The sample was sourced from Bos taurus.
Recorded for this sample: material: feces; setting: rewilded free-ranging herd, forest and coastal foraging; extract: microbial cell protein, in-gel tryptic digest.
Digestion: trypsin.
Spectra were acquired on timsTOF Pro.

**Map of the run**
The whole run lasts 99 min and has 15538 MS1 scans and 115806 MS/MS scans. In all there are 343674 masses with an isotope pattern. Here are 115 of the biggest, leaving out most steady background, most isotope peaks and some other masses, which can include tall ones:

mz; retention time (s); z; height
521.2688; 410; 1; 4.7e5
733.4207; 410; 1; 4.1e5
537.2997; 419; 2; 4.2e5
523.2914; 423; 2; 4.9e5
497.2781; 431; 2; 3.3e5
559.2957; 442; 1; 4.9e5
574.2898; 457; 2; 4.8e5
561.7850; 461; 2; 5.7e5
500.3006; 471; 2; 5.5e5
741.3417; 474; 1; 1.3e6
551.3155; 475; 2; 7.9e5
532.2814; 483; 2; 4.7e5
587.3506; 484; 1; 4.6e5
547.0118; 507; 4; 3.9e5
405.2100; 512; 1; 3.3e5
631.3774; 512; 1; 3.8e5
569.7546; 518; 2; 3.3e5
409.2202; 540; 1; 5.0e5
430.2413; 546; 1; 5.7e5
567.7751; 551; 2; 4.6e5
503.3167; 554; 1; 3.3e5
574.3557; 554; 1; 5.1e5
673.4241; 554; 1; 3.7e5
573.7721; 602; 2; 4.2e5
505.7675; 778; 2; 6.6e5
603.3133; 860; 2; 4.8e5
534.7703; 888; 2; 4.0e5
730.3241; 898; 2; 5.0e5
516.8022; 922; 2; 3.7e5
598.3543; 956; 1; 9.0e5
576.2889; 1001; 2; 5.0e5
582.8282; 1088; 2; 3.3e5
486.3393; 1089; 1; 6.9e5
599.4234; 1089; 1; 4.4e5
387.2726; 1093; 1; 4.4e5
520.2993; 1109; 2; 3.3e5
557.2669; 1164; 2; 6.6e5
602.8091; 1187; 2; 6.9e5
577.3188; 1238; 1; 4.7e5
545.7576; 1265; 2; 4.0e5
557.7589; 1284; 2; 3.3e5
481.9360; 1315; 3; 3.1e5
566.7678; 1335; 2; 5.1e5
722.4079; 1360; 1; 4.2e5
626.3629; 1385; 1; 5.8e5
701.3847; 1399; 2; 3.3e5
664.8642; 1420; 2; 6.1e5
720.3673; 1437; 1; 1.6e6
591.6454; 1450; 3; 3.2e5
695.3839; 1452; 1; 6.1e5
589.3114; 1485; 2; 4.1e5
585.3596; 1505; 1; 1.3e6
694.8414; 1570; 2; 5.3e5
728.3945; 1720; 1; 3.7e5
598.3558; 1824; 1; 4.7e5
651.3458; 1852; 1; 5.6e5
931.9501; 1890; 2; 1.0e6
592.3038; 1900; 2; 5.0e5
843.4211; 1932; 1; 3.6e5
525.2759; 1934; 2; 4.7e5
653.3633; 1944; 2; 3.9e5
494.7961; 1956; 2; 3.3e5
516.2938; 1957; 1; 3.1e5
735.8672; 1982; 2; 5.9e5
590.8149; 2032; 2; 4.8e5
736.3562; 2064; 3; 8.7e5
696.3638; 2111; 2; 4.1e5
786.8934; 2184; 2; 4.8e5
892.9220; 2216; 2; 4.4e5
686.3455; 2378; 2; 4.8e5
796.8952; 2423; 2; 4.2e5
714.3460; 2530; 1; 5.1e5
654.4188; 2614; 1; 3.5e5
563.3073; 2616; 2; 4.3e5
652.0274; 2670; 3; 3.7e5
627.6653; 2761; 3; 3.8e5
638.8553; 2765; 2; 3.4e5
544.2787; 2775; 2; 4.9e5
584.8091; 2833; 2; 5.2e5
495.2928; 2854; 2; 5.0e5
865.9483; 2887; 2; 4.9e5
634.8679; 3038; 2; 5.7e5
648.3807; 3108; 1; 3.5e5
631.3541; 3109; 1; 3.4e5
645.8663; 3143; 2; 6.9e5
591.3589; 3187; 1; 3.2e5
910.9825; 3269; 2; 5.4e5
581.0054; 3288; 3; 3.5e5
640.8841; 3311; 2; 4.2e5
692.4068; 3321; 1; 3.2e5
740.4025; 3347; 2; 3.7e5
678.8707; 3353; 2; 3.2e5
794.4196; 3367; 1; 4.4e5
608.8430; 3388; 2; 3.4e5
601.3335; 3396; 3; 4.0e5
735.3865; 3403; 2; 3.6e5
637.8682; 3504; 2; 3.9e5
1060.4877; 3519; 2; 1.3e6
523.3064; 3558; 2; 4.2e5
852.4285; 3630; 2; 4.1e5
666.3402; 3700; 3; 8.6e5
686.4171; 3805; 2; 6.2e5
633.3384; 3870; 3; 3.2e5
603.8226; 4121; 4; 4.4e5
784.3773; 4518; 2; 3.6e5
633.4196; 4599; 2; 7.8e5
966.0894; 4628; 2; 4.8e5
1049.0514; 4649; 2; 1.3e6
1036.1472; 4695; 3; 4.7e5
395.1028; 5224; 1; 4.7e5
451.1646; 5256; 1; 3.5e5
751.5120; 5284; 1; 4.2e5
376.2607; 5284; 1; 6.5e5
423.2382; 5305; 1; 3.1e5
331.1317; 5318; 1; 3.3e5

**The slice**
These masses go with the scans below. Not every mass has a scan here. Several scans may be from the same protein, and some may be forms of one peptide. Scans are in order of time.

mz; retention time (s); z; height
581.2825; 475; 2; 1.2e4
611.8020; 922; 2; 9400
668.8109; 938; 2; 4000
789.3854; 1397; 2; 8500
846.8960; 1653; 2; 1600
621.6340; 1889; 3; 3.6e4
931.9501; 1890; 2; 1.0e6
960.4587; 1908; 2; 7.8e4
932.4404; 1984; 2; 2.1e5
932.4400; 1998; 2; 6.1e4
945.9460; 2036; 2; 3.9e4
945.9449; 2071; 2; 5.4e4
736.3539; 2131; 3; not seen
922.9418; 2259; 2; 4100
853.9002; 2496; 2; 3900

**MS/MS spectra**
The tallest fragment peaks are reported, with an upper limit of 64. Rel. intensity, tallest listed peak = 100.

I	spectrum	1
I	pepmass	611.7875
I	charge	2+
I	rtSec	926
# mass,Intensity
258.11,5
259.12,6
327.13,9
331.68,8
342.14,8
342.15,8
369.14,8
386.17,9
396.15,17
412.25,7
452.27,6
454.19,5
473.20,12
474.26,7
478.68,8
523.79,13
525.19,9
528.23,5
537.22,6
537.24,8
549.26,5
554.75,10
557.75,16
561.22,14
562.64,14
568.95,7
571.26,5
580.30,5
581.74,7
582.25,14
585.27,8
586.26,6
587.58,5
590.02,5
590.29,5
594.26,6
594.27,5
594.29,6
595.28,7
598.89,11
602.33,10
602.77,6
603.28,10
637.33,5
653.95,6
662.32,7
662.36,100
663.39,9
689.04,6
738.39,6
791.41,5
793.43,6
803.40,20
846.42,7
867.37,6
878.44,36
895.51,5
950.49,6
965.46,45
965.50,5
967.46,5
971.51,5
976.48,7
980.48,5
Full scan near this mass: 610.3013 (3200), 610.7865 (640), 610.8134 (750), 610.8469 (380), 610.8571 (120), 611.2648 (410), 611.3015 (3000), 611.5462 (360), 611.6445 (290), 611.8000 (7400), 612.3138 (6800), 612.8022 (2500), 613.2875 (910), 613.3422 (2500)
Marked peaks:
  662.36 y5
  331.68 y5++
  791.41 y6
  878.44 y7
  965.46 y8
  258.11 b2
  561.22 b5
  327.13 b3-H2O
  867.37 b8-H2O
  602.77 precursor-H2O++
  603.28 precursor-NH3++
Rank 1: EQSSEPNIYR
Confidence in the match: 0.55
Lower-ranked matches: nothing close

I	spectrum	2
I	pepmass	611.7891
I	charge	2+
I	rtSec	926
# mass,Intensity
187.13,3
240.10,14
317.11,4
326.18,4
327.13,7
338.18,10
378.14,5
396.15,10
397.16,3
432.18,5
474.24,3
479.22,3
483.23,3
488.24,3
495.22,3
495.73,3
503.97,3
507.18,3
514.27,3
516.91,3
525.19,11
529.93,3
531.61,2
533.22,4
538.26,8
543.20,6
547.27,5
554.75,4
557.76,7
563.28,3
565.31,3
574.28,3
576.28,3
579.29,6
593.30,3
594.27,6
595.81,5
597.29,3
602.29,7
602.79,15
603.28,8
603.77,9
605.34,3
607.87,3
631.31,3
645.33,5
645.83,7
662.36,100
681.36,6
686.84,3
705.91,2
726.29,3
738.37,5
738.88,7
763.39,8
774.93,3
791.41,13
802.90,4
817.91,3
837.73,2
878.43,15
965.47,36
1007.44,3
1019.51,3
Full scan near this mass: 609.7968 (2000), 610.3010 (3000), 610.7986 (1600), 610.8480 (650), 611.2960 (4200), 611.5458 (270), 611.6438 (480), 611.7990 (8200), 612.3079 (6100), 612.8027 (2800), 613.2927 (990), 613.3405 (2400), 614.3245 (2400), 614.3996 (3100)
Marked peaks:
  338.18 y2
  565.31 y4
  662.36 y5
  791.41 y6
  878.43 y7
  965.47 y8
  483.23 y8++
  547.27 y9++
  432.18 b4
  645.33 y5-NH3
  474.24 y8-H2O++
  538.26 y9-H2O++
  240.10 b2-H2O
  327.13 b3-H2O
  543.20 b5-H2O
  602.79 precursor-H2O++
  603.28 precursor-NH3++
  603.77 precursor-NH3++ 13C
Rank 1: EQSSEPNIYR
Confidence in the match: 0.99
Lower-ranked matches: nothing close

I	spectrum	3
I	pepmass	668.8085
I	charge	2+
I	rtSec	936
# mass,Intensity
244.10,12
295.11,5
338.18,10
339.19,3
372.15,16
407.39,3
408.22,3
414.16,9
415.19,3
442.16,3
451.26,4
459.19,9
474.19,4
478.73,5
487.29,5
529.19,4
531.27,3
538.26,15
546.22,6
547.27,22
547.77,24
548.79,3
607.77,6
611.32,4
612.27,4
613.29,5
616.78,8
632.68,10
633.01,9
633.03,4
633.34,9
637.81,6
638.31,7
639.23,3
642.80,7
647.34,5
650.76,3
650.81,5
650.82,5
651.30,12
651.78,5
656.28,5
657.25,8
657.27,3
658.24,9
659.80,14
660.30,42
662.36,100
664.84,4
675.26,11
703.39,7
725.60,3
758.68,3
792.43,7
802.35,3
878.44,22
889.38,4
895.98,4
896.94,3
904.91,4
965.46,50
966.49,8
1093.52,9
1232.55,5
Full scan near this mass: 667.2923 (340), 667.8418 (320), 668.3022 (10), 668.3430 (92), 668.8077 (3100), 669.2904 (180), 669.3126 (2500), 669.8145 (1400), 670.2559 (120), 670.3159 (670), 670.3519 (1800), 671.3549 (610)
Relative to scan 2, this peptide measures about 114.04 Da heavier. Shared peaks include scan 2's y2, y5, y7, y8 and y9++. Moved by the same mass: that scan's b4 to 546.22 (b5 here).
Marked peaks:
  338.18 y2
  451.26 y3
  662.36 y5
  878.44 y7
  965.46 y8
  1093.52 y9
  547.27 y9++
  244.10 b2
  372.15 b3
  459.19 b4
  546.22 b5
  675.26 b6
  538.26 y9-H2O++
  442.16 b4-NH3
  529.19 b5-NH3
  657.25 b6-H2O
  658.24 b6-NH3
  659.80 precursor-H2O++
  660.30 precursor-NH3++
  547.77 y9++ 13C
Rank 1: NEQSSEPNIYR
Confidence in the match: 0.99
Lower-ranked matches: nothing close

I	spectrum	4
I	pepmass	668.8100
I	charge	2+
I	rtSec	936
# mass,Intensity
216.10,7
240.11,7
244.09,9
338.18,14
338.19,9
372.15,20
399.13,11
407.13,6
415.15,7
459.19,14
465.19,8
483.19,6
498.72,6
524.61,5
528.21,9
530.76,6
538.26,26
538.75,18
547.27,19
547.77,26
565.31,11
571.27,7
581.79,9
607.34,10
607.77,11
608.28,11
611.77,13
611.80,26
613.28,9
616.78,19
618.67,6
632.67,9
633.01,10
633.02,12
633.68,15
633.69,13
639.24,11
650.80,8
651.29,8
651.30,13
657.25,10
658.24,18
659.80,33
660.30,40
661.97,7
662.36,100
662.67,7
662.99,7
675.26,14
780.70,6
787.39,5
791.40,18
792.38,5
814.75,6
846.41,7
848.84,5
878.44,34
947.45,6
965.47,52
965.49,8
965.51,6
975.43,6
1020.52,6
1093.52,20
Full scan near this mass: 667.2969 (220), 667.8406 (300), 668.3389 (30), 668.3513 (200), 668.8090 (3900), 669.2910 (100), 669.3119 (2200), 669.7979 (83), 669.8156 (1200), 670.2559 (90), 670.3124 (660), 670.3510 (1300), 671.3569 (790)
The same precursor as scan 3 and at about the same time. The peaks in common include scan 3's b4, b6, y2, y5, y7, y8, y9 and y9++.
Marked peaks:
  338.18 y2
  565.31 y4
  662.36 y5
  791.40 y6
  878.44 y7
  965.47 y8
  1093.52 y9
  547.27 y9++
  611.80 y10++
  244.09 b2
  372.15 b3
  459.19 b4
  675.26 b6
  947.45 y8-H2O
  538.26 y9-H2O++
  538.75 y9-NH3++
  528.21 b5-H2O
  657.25 b6-H2O
  658.24 b6-NH3
  216.10 a2
  659.80 precursor-H2O++
  660.30 precursor-NH3++
  547.77 y9++ 13C
Rank 1: NEQSSEPNIYR
Confidence in the match: 0.99
Lower-ranked matches: nothing close

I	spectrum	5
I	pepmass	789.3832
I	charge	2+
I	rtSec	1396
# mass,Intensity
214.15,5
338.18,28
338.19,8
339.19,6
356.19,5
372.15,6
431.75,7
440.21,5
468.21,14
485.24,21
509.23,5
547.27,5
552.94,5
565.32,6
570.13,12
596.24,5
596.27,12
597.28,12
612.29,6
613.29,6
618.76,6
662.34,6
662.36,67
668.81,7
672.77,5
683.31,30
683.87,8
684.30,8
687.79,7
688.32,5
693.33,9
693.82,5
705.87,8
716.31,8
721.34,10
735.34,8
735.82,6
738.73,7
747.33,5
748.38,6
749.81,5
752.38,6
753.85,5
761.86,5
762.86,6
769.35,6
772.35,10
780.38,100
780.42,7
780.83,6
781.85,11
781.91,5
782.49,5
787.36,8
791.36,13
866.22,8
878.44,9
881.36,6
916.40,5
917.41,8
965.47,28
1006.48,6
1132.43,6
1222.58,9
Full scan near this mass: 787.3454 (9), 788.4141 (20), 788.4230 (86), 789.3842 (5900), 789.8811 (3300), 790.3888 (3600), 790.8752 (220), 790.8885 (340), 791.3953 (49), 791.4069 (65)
Against scan 4, this peptide measures about 241.15 Da heavier. The peaks in common include that scan's y2, y5, y7, y8 and y9++. Shifted by that mass: scan 4's b2 to 485.24 (b4 here), b3 to 613.29 (b5 here), b6 to 916.40 (b8 here).
Marked peaks:
  338.18 y2
  662.36 y5
  878.44 y7
  965.47 y8
  547.27 y9++
  1222.58 y10
  668.81 y11++
  356.19 b3
  485.24 b4
  613.29 b5
  787.36 b7
  916.40 b8
  468.21 b4-NH3
  596.27 b5-NH3
  683.31 b6-NH3
  769.35 b7-H2O
  214.15 a2
  780.38 precursor-H2O++
  372.15 int(NEQ)
Rank 1: QLNEQSSEPNIYR
Confidence in the match: 0.99
Lower-ranked matches: nothing close

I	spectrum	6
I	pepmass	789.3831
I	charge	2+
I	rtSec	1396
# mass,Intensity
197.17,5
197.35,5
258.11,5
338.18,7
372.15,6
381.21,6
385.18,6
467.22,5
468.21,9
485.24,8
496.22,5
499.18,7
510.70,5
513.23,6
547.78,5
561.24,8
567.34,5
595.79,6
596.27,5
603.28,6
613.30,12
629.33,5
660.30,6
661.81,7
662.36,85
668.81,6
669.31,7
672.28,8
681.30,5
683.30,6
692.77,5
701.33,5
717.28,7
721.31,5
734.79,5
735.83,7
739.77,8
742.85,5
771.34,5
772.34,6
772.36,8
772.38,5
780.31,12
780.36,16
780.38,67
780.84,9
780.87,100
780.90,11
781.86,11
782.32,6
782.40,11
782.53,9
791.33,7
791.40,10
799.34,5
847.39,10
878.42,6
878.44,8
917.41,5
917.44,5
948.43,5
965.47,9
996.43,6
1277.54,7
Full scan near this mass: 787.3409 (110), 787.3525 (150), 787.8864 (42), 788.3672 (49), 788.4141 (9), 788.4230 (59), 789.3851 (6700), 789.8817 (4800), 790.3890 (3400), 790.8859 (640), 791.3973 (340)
Same precursor as scan 5 and at about the same time. The peaks in common include scan 5's b4, b5, y2, y5, y7, y8 and y11++.
Marked peaks:
  338.18 y2
  662.36 y5
  791.40 y6
  878.44 y7
  965.47 y8
  668.81 y11++
  485.24 b4
  613.30 b5
  948.43 y8-NH3
  603.28 y10-NH3++
  660.30 y11-NH3++
  467.22 b4-H2O
  468.21 b4-NH3
  596.27 b5-NH3
  683.30 b6-NH3
  996.43 b9-NH3
  780.38 precursor-H2O++
  780.87 precursor-NH3++
  258.11 int(EQ)
  669.31 y11++ 13C
Rank 1: QLNEQSSEPNIYR
Confidence in the match: 0.99
Lower-ranked matches: nothing close

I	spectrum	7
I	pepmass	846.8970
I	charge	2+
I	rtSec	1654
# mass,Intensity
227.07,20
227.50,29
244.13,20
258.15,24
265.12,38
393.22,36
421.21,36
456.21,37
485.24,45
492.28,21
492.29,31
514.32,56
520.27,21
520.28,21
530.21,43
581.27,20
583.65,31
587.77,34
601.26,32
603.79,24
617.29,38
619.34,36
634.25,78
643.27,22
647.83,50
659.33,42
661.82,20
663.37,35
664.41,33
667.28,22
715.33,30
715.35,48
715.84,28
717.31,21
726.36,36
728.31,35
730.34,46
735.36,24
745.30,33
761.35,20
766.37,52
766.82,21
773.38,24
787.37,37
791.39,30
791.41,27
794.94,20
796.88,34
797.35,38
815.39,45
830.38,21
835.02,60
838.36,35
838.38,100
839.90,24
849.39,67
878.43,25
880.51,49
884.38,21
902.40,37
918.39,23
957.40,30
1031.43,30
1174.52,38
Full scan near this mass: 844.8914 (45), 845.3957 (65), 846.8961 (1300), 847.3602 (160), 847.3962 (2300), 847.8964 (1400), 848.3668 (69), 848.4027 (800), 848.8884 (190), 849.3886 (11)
Marked peaks: none made
Rank 1: no reliable match

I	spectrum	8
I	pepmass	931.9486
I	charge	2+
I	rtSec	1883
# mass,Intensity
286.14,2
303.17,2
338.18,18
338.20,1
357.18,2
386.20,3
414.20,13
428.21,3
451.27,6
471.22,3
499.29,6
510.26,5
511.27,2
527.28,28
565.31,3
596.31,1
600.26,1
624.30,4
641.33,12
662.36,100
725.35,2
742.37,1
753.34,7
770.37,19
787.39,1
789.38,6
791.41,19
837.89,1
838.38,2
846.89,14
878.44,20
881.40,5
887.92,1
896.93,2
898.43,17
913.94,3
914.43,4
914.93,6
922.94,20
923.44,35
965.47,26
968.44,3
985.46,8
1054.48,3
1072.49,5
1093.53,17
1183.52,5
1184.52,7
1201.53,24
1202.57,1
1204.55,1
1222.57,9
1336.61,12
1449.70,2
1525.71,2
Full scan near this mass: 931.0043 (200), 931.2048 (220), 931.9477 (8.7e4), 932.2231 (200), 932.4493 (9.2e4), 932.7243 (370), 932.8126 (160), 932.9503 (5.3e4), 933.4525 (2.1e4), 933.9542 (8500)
Compared with scan 5, this peptide measures about 285.13 Da heavier. The peaks in common include scan 5's y2, y5, y7, y8 and y10. Moved by the same mass: that scan's b3 to 641.33 (b6 here), b4 to 770.37 (b7 here), b5 to 898.43 (b8 here), b7 to 1072.49 (b10 here), b8 to 1201.53 (b11 here).
Marked peaks:
  338.18 y2
  451.27 y3
  565.31 y4
  662.36 y5
  791.41 y6
  878.44 y7
  965.47 y8
  1093.53 y9
  1222.57 y10
  1336.61 y11
  1449.70 y12
  725.35 y12++
  789.38 y13++
  846.89 y14++
  286.14 b3
  414.20 b4
  527.28 b5
  641.33 b6
  770.37 b7
  898.43 b8
  985.46 b9
  1072.49 b10
  1201.53 b11
  1525.71 b14
  1204.55 y10-H2O
  837.89 y14-H2O++
  838.38 y14-NH3++
  887.92 y15-NH3++
  510.26 b5-NH3
  624.30 b6-NH3
  753.34 b7-NH3
  881.40 b8-NH3
  968.44 b9-NH3
  1054.48 b10-H2O
  1183.52 b11-H2O
  386.20 a4
  499.29 a5
  742.37 a7
  922.94 precursor-H2O++
  923.44 precursor-NH3++
  357.18 int(DQL)
  471.22 int(DQLN)
  1184.52 b11-H2O 13C
Rank 1: AVDQLNEQSSEPNIYR
Confidence in the match: 0.99
Lower-ranked matches: nothing close

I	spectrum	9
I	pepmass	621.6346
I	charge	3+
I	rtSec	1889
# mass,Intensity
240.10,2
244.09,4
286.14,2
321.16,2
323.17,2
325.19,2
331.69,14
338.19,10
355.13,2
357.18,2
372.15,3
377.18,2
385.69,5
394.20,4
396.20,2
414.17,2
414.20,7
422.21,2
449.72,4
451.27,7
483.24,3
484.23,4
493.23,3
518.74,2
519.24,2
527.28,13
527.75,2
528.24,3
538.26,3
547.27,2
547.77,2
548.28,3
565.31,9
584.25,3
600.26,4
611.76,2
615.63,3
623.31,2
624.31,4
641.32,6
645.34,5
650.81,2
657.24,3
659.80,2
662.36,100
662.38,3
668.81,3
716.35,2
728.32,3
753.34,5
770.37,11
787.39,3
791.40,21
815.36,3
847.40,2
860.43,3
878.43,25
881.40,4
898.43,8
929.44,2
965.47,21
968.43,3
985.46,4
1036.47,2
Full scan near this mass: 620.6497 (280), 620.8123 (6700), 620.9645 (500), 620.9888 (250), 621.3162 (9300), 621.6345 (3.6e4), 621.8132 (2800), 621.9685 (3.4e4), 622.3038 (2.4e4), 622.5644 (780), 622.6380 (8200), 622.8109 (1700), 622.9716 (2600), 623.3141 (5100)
Same neutral mass as scan 8, at another charge and at about the same time. Shared peaks include scan 8's b9, y2, y3, y4, y5, y6, y7 and y8.
Marked peaks:
  338.19 y2
  451.27 y3
  565.31 y4
  662.36 y5
  331.69 y5++
  791.40 y6
  396.20 y6++
  878.43 y7
  965.47 y8
  483.24 y8++
  547.27 y9++
  668.81 y11++
  286.14 b3
  414.20 b4
  527.28 b5
  641.32 b6
  770.37 b7
  898.43 b8
  985.46 b9
  548.28 y4-NH3
  645.34 y5-NH3
  323.17 y5-NH3++
  860.43 y7-H2O
  538.26 y9-H2O++
  659.80 y11-H2O++
  716.35 y12-H2O++
  623.31 b6-H2O
  624.31 b6-NH3
  753.34 b7-NH3
  881.40 b8-NH3
  968.43 b9-NH3
  615.63 precursor-H2O+++
  244.09 int(DQ)
  325.19 int(PNI)
  357.18 int(DQL)
  372.15 int(NEQ)
  547.77 y9++ 13C
Rank 1: AVDQLNEQSSEPNIYR
Confidence in the match: 0.99
Lower-ranked matches: nothing close

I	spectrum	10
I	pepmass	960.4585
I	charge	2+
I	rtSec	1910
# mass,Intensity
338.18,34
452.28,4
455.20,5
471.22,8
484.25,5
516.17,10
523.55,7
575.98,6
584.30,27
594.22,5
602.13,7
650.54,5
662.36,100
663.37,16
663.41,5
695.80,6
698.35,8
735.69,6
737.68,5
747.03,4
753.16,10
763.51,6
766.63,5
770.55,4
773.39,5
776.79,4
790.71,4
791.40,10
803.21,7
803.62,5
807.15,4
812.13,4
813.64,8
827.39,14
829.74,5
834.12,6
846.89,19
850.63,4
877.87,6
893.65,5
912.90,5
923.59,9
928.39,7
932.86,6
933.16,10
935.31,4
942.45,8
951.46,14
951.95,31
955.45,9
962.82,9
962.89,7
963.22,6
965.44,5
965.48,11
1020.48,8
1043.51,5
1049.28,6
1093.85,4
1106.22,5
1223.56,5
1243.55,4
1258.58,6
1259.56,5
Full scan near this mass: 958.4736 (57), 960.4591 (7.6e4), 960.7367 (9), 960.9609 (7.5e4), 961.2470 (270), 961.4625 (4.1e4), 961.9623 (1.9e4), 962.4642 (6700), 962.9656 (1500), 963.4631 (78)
Against scan 8, this peptide measures about 57.02 Da heavier. The peaks in common include scan 8's y2, y5, y6, y8 and y14++. Moved by the same mass: scan 8's b4 to 471.22, b5 to 584.30, b6 to 698.35, b7 to 827.39, b8 to 955.45.
Marked peaks:
  338.18 y2
  662.36 y5
  791.40 y6
  965.48 y8
  846.89 y14++
  471.22 b4
  584.30 b5
  698.35 b6
  827.39 b7
  955.45 b8
  773.39 y6-H2O
  951.46 precursor-H2O++
  951.95 precursor-NH3++
Rank 1: [+57.0215]-AVDQLNEQSSEPNIYR
Confidence in the match: 0.70
Lower-ranked matches: nothing close

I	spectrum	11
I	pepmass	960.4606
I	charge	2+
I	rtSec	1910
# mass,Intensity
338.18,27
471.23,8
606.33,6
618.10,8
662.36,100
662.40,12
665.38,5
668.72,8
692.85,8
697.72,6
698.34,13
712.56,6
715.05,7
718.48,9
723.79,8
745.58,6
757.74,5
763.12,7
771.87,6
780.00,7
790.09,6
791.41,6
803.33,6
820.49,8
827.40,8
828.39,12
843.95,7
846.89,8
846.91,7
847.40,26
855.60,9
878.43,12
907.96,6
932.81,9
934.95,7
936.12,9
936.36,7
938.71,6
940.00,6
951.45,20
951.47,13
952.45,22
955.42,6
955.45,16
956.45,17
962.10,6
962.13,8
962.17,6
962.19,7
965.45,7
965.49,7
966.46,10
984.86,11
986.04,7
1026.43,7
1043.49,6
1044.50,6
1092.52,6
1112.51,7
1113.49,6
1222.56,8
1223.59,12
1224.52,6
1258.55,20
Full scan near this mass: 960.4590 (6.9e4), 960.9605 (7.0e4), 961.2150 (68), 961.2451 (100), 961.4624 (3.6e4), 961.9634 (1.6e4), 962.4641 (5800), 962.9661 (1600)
Compared with scan 8, the neutral mass is about 57.02 Da heavier. Recurring here: that scan's y2, y5, y6, y7, y8, y10 and y14++. Shifted by that mass: that scan's b4 to 471.23, b6 to 698.34, b7 to 827.40, b8 to 955.45, b11 to 1258.55.
Marked peaks:
  338.18 y2
  662.36 y5
  791.41 y6
  878.43 y7
  965.45 y8
  1222.56 y10
  846.89 y14++
  471.23 b4
  698.34 b6
  827.40 b7
  955.45 b8
  1258.55 b11
  951.45 precursor-H2O++
  956.45 b8 13C
Rank 1: [+57.0215]-AVDQLNEQSSEPNIYR
Confidence in the match: 0.70
Lower-ranked matches: nothing close

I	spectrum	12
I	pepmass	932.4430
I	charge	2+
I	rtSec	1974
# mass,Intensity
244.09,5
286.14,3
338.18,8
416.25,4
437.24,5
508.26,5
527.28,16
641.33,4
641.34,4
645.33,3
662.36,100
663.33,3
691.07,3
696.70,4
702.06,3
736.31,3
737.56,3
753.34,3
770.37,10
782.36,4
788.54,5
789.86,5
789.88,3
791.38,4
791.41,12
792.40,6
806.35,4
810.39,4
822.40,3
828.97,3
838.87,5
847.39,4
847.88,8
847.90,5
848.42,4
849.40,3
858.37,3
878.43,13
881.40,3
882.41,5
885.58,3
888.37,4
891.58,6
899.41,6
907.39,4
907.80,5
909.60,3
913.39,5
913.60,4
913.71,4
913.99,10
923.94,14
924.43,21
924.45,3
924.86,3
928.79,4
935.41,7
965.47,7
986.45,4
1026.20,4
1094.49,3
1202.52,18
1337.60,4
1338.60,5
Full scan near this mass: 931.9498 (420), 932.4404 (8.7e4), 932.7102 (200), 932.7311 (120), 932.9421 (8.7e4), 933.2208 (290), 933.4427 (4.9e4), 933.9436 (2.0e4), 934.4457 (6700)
Relative to scan 8, this peptide measures about 0.99 Da heavier. The peaks in common include scan 8's b5, b6, b7, y2, y5, y6, y7 and y8. Shifted by that mass: scan 8's b8 to 899.41, b9 to 986.45, b11 to 1202.52, y9 to 1094.49, y11 to 1337.60.
Marked peaks:
  338.18 y2
  662.36 y5
  791.41 y6
  878.43 y7
  965.47 y8
  1094.49 y9
  1337.60 y11
  789.88 y13++
  847.39 y14++
  286.14 b3
  527.28 b5
  641.33 b6
  770.37 b7
  899.41 b8
  986.45 b9
  1202.52 b11
  645.33 y5-NH3
  838.87 y14-NH3++
  753.34 b7-NH3
  881.40 b8-H2O
  923.94 precursor-NH3++
  244.09 int(DQ)
  924.43 precursor-NH3++ 13C
  1338.60 y11 13C
Rank 1: AVDQLNEQ[+0.9840]SSEPNIYR
Confidence in the match: 0.98
Lower-ranked matches: nothing close

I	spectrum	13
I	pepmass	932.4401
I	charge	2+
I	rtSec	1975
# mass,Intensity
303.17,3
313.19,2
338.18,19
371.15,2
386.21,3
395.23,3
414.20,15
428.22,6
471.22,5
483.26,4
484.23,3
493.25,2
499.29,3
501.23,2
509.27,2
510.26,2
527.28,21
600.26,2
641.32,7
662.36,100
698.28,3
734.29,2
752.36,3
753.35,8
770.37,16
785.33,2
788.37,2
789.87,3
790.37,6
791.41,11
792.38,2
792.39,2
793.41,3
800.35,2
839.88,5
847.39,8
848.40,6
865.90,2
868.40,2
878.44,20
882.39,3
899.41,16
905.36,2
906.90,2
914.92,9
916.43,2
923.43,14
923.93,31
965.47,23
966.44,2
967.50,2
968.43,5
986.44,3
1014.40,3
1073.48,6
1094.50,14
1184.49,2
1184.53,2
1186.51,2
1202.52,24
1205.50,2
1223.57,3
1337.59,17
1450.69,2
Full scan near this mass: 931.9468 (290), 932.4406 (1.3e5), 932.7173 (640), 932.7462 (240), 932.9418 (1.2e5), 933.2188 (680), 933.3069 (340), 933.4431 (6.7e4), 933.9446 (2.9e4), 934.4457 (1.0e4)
Same precursor as scan 12 and at about the same time. Recurring here: that scan's y5, y6, y7, y8, y9, y11, y13++ and y14++.
Marked peaks:
  338.18 y2
  662.36 y5
  791.41 y6
  878.44 y7
  965.47 y8
  1094.50 y9
  1223.57 y10
  1337.59 y11
  1450.69 y12
  789.87 y13++
  847.39 y14++
  414.20 b4
  527.28 b5
  641.32 b6
  770.37 b7
  899.41 b8
  986.44 b9
  1073.48 b10
  1202.52 b11
  509.27 b5-H2O
  510.26 b5-NH3
  752.36 b7-H2O
  753.35 b7-NH3
  882.39 b8-NH3
  968.43 b9-H2O
  1184.49 b11-H2O
  923.43 precursor-H2O++
  923.93 precursor-NH3++
  471.22 int(DQLN)
Rank 1: AVDQLNEQ[+0.9840]SSEPNIYR
Confidence in the match: 0.99
Lower-ranked matches: nothing close

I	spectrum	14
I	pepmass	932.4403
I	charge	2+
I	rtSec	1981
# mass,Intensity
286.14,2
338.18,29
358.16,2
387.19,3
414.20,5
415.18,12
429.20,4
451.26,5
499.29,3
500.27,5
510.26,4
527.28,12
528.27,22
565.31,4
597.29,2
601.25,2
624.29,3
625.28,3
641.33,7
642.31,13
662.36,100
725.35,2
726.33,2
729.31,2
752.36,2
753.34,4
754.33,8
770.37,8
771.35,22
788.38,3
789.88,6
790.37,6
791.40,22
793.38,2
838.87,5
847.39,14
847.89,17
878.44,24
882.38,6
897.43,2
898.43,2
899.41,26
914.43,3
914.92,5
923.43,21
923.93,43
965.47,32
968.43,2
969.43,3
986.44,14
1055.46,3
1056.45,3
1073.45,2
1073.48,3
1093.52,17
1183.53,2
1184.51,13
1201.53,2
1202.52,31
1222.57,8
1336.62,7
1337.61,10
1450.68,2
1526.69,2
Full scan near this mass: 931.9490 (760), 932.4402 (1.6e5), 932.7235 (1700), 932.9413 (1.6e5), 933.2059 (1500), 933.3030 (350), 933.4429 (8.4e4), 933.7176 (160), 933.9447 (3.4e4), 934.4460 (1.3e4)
Marked peaks:
  338.18 y2
  451.26 y3
  565.31 y4
  662.36 y5
  791.40 y6
  878.44 y7
  965.47 y8
  1093.52 y9
  1222.57 y10
  1337.61 y11
  1450.68 y12
  789.88 y13++
  847.39 y14++
  286.14 b3
  414.20 b4
  527.28 b5
  642.31 b6
  771.35 b7
  899.41 b8
  986.44 b9
  1073.48 b10
  1202.52 b11
  1526.69 b14
  838.87 y14-NH3++
  510.26 b5-NH3
  624.29 b6-H2O
  625.28 b6-NH3
  753.34 b7-H2O
  754.33 b7-NH3
  882.38 b8-NH3
  968.43 b9-H2O
  969.43 b9-NH3
  1055.46 b10-H2O
  1056.45 b10-NH3
  1184.51 b11-H2O
  923.43 precursor-H2O++
  923.93 precursor-NH3++
  358.16 int(LN[+0.9840]E)
  790.37 y13++ 13C
  847.89 y14++ 13C
Rank 1: AVDQLN[+0.9840]EQSSEPNIYR
Confidence in the match: 0.50
Lower-ranked matches: AVDQ[+0.9840]LNEQSSEPNIYR, probability 0.45
Same sequence; the site is what is uncertain.

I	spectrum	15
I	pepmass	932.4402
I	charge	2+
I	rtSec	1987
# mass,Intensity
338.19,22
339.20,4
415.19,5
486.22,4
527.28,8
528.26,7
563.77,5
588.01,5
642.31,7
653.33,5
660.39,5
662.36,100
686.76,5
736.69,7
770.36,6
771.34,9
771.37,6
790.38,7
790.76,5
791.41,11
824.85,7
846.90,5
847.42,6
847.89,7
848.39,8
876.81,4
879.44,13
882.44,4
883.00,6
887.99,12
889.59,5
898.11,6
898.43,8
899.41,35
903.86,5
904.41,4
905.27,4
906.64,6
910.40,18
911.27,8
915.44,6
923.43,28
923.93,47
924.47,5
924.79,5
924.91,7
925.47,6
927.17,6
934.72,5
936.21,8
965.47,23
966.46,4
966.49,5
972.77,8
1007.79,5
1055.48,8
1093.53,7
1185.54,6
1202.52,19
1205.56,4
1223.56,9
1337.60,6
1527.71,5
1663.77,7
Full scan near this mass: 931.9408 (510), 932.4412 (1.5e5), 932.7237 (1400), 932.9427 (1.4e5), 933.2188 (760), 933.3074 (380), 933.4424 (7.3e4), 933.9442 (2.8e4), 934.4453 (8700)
Same precursor as scan 13 and at about the same time. A modification may sit on another residue here, which would move the fragments between the two sites. The peaks in common include scan 13's b5, b8, b11, y2, y5, y6, y8 and y11.
Marked peaks:
  338.19 y2
  662.36 y5
  791.41 y6
  965.47 y8
  1093.53 y9
  1337.60 y11
  527.28 b5
  642.31 b6
  771.34 b7
  899.41 b8
  1202.52 b11
  1205.56 y10-NH3
  1055.48 b10-H2O
  923.43 precursor-H2O++
  923.93 precursor-NH3++
Rank 1: AVDQLN[+0.9840]EQSSEPNIYR
Confidence in the match: 0.60
Lower-ranked matches: AVDQ[+0.9840]LNEQSSEPNIYR, probability 0.20; AVDQLNEQ[+0.9840]SSEPNIYR, probability 0.05
Same sequence; the site is what is uncertain.

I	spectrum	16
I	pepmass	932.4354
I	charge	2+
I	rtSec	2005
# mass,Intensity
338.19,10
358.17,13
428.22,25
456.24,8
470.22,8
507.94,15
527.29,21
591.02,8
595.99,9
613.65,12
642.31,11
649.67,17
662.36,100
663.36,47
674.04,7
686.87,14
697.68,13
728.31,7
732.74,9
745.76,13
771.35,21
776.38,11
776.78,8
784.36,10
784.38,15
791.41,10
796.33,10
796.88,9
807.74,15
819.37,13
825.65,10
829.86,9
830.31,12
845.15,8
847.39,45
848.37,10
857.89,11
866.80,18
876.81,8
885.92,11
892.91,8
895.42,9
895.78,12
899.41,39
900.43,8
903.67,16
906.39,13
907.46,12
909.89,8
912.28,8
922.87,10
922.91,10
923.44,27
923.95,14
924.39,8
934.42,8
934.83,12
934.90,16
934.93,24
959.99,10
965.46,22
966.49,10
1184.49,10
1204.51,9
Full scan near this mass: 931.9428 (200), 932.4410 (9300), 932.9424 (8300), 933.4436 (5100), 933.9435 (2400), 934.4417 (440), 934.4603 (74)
Marked peaks:
  662.36 y5
  791.41 y6
  965.46 y8
  847.39 y14++
  527.29 b5
  642.31 b6
  771.35 b7
  899.41 b8
  1184.49 b11-H2O
  923.44 precursor-H2O++
Rank 1: AVDQLN[+0.9840]EQSSEPNIYR
Confidence in the match: 0.35
Lower-ranked matches: AVDQ[+0.9840]LNEQSSEPNIYR, probability 0.15
Same sequence; the site is what is uncertain.

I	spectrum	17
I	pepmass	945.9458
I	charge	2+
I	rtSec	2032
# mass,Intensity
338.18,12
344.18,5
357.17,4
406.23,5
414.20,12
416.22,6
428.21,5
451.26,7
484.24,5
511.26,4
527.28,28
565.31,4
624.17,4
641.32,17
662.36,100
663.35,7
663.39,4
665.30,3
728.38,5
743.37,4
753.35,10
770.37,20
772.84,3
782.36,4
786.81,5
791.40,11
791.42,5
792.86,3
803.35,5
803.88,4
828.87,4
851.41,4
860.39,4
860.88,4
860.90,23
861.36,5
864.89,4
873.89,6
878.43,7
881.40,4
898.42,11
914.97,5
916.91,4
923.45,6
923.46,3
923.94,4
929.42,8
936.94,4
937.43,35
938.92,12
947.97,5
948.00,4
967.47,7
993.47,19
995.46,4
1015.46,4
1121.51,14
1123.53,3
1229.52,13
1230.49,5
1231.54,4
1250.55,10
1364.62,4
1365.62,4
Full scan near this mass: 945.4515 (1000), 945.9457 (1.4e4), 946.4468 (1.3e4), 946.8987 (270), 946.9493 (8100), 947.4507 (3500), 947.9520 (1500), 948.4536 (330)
Compared with scan 8, this peptide measures about 27.99 Da heavier. The peaks in common include that scan's b7, b8, y2, y3, y4, y5, y6 and y7. Shifted by that mass: that scan's b11 to 1229.52, y8 to 993.47, y9 to 1121.51, y10 to 1250.55, y11 to 1364.62.
Marked peaks:
  338.18 y2
  451.26 y3
  565.31 y4
  662.36 y5
  791.40 y6
  878.43 y7
  993.47 y8
  1121.51 y9
  1250.55 y10
  1364.62 y11
  860.90 y14++
  414.20 b4
  527.28 b5
  641.32 b6
  770.37 b7
  898.42 b8
  1229.52 b11
  753.35 b7-NH3
  881.40 b8-NH3
  995.46 b9-H2O
  936.94 precursor-H2O++
  937.43 precursor-NH3++
  1365.62 y11 13C
Rank 1: AVDQLNEQS[+27.9949]SEPNIYR
Confidence in the match: 0.85
Lower-ranked matches: nothing close

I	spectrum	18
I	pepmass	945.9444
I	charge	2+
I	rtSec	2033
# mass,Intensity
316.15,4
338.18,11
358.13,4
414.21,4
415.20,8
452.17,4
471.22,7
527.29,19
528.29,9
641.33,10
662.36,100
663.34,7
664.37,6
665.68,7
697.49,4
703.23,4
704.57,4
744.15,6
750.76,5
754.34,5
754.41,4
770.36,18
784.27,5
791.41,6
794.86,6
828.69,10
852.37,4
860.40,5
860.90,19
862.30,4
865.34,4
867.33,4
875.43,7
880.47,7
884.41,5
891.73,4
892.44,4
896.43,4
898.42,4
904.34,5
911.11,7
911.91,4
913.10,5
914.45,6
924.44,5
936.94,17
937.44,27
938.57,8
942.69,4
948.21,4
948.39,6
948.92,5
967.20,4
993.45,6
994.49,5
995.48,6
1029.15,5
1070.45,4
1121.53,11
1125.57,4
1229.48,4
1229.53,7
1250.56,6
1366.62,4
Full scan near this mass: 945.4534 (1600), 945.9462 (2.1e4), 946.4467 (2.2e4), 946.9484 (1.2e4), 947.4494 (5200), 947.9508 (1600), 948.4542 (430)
Marked peaks:
  338.18 y2
  662.36 y5
  791.41 y6
  993.45 y8
  1121.53 y9
  1250.56 y10
  860.90 y14++
  527.29 b5
  641.33 b6
  770.36 b7
  898.42 b8
  1229.53 b11
  794.86 y13-NH3++
  852.37 y14-NH3++
  936.94 precursor-H2O++
  937.44 precursor-NH3++
  471.22 int(DQLN)
Rank 1: AVDQLNEQS[+27.9949]SEPNIYR
Confidence in the match: 0.45
Lower-ranked matches: AVDQLNEQSS[+27.9949]EPNIYR, probability 0.45
Same sequence; the site is what is uncertain.

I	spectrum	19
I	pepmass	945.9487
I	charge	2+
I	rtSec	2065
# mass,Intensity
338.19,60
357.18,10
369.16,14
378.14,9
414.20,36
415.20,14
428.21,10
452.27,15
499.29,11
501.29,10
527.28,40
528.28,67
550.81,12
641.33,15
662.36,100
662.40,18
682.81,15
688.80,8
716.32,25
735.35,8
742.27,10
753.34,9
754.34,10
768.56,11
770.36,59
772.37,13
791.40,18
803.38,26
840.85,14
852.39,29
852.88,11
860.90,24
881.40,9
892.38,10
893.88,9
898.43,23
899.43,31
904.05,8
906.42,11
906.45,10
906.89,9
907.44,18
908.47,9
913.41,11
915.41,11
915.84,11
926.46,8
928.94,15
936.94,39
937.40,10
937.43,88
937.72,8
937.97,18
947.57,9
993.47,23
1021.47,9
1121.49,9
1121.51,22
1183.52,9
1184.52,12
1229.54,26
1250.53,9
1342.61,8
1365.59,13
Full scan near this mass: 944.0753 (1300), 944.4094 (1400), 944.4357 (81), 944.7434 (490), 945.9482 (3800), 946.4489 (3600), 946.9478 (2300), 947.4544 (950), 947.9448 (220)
The same precursor as scan 17. A modification may sit on another residue here, which would move the fragments between the two sites. Recurring here: that scan's b8, b11, y2, y5, y6, y8, y9 and y14++.
Marked peaks:
  338.19 y2
  662.36 y5
  791.40 y6
  906.42 y7
  993.47 y8
  1121.51 y9
  682.81 y11++
  803.38 y13++
  860.90 y14++
  414.20 b4
  527.28 b5
  641.33 b6
  770.36 b7
  898.43 b8
  1229.54 b11
  852.39 y14-NH3++
  753.34 b7-NH3
  881.40 b8-NH3
  499.29 a5
  936.94 precursor-H2O++
  937.43 precursor-NH3++
  357.18 int(DQL)
Rank 1: AVDQLNEQSS[+27.9949]EPNIYR
Confidence in the match: 0.75
Lower-ranked matches: AVDQLNEQS[+27.9949]SEPNIYR, probability 0.15
Same sequence; the site is what is uncertain.

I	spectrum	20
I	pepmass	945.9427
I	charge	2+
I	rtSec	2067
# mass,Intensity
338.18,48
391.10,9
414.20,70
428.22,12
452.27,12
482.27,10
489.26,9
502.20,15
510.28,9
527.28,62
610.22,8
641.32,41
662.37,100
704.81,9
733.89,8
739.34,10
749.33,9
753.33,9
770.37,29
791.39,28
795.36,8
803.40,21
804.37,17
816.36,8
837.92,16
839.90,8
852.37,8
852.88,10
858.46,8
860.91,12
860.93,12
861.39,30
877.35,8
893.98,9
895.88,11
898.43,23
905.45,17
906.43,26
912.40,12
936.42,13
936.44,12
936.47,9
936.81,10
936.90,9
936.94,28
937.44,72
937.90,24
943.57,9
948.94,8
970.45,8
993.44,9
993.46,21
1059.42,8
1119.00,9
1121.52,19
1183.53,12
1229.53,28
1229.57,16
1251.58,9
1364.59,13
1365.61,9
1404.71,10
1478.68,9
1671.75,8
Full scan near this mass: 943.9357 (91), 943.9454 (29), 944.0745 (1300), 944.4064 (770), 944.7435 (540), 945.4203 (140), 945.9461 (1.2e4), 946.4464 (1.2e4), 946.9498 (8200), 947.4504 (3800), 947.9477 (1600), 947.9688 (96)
Same precursor as scan 17. A modification may sit on another residue here, which would move the fragments between the two sites. Recurring here: that scan's b11, y2, y5, y6, y8, y9, y11 and y14++.
Marked peaks:
  338.18 y2
  662.37 y5
  791.39 y6
  906.43 y7
  993.46 y8
  1121.52 y9
  1364.59 y11
  739.34 y12++
  860.91 y14++
  414.20 b4
  527.28 b5
  641.32 b6
  770.37 b7
  898.43 b8
  1229.53 b11
  852.37 y14-NH3++
  753.33 b7-NH3
  936.94 precursor-H2O++
  937.44 precursor-NH3++
  852.88 y14-NH3++ 13C
Rank 1: AVDQLNEQSS[+27.9949]EPNIYR
Confidence in the match: 0.90
Lower-ranked matches: nothing close

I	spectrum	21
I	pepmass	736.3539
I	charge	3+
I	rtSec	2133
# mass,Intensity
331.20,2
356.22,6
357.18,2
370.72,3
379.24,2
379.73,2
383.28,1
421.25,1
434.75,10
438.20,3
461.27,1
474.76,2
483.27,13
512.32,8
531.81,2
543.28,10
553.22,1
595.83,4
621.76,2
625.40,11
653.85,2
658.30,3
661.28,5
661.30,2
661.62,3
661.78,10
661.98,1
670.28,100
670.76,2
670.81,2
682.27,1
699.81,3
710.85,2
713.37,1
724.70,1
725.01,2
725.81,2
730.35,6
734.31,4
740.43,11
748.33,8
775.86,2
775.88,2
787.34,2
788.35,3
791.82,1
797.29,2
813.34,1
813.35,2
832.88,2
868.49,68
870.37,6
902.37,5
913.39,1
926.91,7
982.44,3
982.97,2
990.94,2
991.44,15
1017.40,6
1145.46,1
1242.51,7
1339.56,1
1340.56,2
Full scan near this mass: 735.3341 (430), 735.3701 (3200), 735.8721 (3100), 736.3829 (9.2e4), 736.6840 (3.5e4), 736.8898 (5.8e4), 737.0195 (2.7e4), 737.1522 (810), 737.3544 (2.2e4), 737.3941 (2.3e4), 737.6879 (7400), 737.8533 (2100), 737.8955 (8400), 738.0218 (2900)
Marked peaks:
  331.20 y3
  543.28 y5
  658.30 y6
  787.34 y7
  902.37 y8
  1017.40 y9
  1145.46 y10
  1242.51 y11
  621.76 y11++
  1339.56 y12
  670.28 y12++
  734.31 y13++
  791.82 y14++
  383.28 b3
  512.32 b4
  625.40 b5
  740.43 b6
  370.72 b6++
  868.49 b7
  434.75 b7++
  483.27 b8++
  531.81 b9++
  595.83 b10++
  710.85 b12++
  832.88 b14++
  982.44 b17++
  661.28 y12-H2O++
  661.78 y12-NH3++
  725.81 y13-NH3++
  474.76 b8-NH3++
  730.35 precursor-H2O+++
  356.22 int(LLE)
  357.18 int(LDQ)
  438.20 int(DQPP)
  553.22 int(PPQDD)
  682.27 int(PPQDDE)
Rank 1: RLLELDQPPQDDEDPDSPK
Confidence in the match: 0.99
Lower-ranked matches: nothing close

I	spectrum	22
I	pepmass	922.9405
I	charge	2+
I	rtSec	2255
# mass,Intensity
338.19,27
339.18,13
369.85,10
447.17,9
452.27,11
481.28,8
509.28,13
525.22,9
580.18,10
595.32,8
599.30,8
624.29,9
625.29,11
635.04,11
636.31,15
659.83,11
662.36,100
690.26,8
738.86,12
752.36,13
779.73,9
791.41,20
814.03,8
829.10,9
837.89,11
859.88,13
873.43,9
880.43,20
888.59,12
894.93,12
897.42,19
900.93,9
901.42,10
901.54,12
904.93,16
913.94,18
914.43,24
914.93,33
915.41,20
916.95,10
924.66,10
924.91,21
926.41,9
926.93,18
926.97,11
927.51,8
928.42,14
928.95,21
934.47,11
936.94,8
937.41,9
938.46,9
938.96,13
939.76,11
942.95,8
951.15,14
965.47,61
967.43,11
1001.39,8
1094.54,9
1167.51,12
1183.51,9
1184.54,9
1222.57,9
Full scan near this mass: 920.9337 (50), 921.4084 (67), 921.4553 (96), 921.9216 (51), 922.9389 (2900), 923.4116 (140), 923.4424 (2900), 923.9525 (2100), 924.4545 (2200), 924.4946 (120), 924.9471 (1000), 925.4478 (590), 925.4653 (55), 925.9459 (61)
Compared with scan 9, the neutral mass is about 18.02 Da lighter. The peaks in common include that scan's y2, y5, y6 and y8. Moved by the same mass: scan 9's b7 to 752.36.
Marked peaks:
  338.19 y2
  662.36 y5
  791.41 y6
  965.47 y8
  1222.57 y10
  837.89 y14++
  752.36 b7
  1183.51 b11
  913.94 precursor-H2O++
  914.43 precursor-NH3++
  914.93 precursor-NH3++ 13C
Rank 1: AVD[-18.0106]QLNEQSSEPNIYR
Confidence in the match: 0.80
Lower-ranked matches: nothing close

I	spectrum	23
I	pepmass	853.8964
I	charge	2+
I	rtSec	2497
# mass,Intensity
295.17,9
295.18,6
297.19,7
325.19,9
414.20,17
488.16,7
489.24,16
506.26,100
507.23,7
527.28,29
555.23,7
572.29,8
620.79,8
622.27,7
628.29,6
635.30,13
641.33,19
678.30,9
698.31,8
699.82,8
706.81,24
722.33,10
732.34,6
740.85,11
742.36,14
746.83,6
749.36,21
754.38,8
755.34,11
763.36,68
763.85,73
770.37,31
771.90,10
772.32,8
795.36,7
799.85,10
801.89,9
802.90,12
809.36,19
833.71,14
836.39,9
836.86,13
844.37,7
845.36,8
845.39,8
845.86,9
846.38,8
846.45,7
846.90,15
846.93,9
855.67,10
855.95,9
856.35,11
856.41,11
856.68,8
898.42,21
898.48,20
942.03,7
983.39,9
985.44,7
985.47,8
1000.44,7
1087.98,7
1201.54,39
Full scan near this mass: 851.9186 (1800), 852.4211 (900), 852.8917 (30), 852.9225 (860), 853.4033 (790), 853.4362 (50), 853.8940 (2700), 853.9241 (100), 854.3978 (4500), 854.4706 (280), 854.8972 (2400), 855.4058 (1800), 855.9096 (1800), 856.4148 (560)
Relative to scan 9, the neutral mass is about 156.10 Da lighter. Shared peaks include scan 9's b4, b5, b6, b7, b8 and b9. Moved by the same mass: scan 9's y3 to 295.17 (y2 here), y5 to 506.26 (y4 here), y6 to 635.30 (y5 here), y7 to 722.33 (y6 here), y8 to 809.36 (y7 here).
Marked peaks:
  295.17 y2
  506.26 y4
  635.30 y5
  722.33 y6
  809.36 y7
  414.20 b4
  527.28 b5
  641.33 b6
  770.37 b7
  898.42 b8
  985.47 b9
  1201.54 b11
  489.24 y4-NH3
  845.39 precursor-NH3++
  325.19 int(PNI)
Rank 1: AVDQLNEQSSEPNIY
Confidence in the match: 0.99
Lower-ranked matches: nothing close

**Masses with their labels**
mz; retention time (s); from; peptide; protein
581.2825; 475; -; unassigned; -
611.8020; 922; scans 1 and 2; EQSSEPNIYR; CATHL1
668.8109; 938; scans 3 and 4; NEQSSEPNIYR; CATHL1
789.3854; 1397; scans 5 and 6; QLNEQSSEPNIYR; CATHL1
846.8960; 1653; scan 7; unassigned; -
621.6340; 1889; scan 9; AVDQLNEQSSEPNIYR; CATHL1
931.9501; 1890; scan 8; AVDQLNEQSSEPNIYR; CATHL1
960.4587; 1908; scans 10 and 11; [+57.0215]-AVDQLNEQSSEPNIYR (uncertain); CATHL1, if the peptide is right
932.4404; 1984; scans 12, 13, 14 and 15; AVDQLNEQ[+0.9840]SSEPNIYR; CATHL1
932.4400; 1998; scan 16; AVDQLN[+0.9840]EQSSEPNIYR (only a guess); CATHL1, if the peptide is right
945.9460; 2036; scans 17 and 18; AVDQLNEQS[+27.9949]SEPNIYR; CATHL1
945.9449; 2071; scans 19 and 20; AVDQLNEQSS[+27.9949]EPNIYR; CATHL1
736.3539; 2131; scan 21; RLLELDQPPQDDEDPDSPK; CATHL1
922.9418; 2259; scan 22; AVD[-18.0106]QLNEQSSEPNIYR (uncertain); CATHL1, if the peptide is right
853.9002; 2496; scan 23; AVDQLNEQSSEPNIY; CATHL1

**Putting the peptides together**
- Scans 2, 3, 4, 5, 6, 8, 9, 12, 13, 14, 15, 17, 18, 19, 20, 21 and 23: 6 peptides of Cathelicidin-1 (CATHL1, P22226). These scans cover residues 41-74 of its 155 residues. Scans 1, 10, 11, 16 and 22 may belong here too.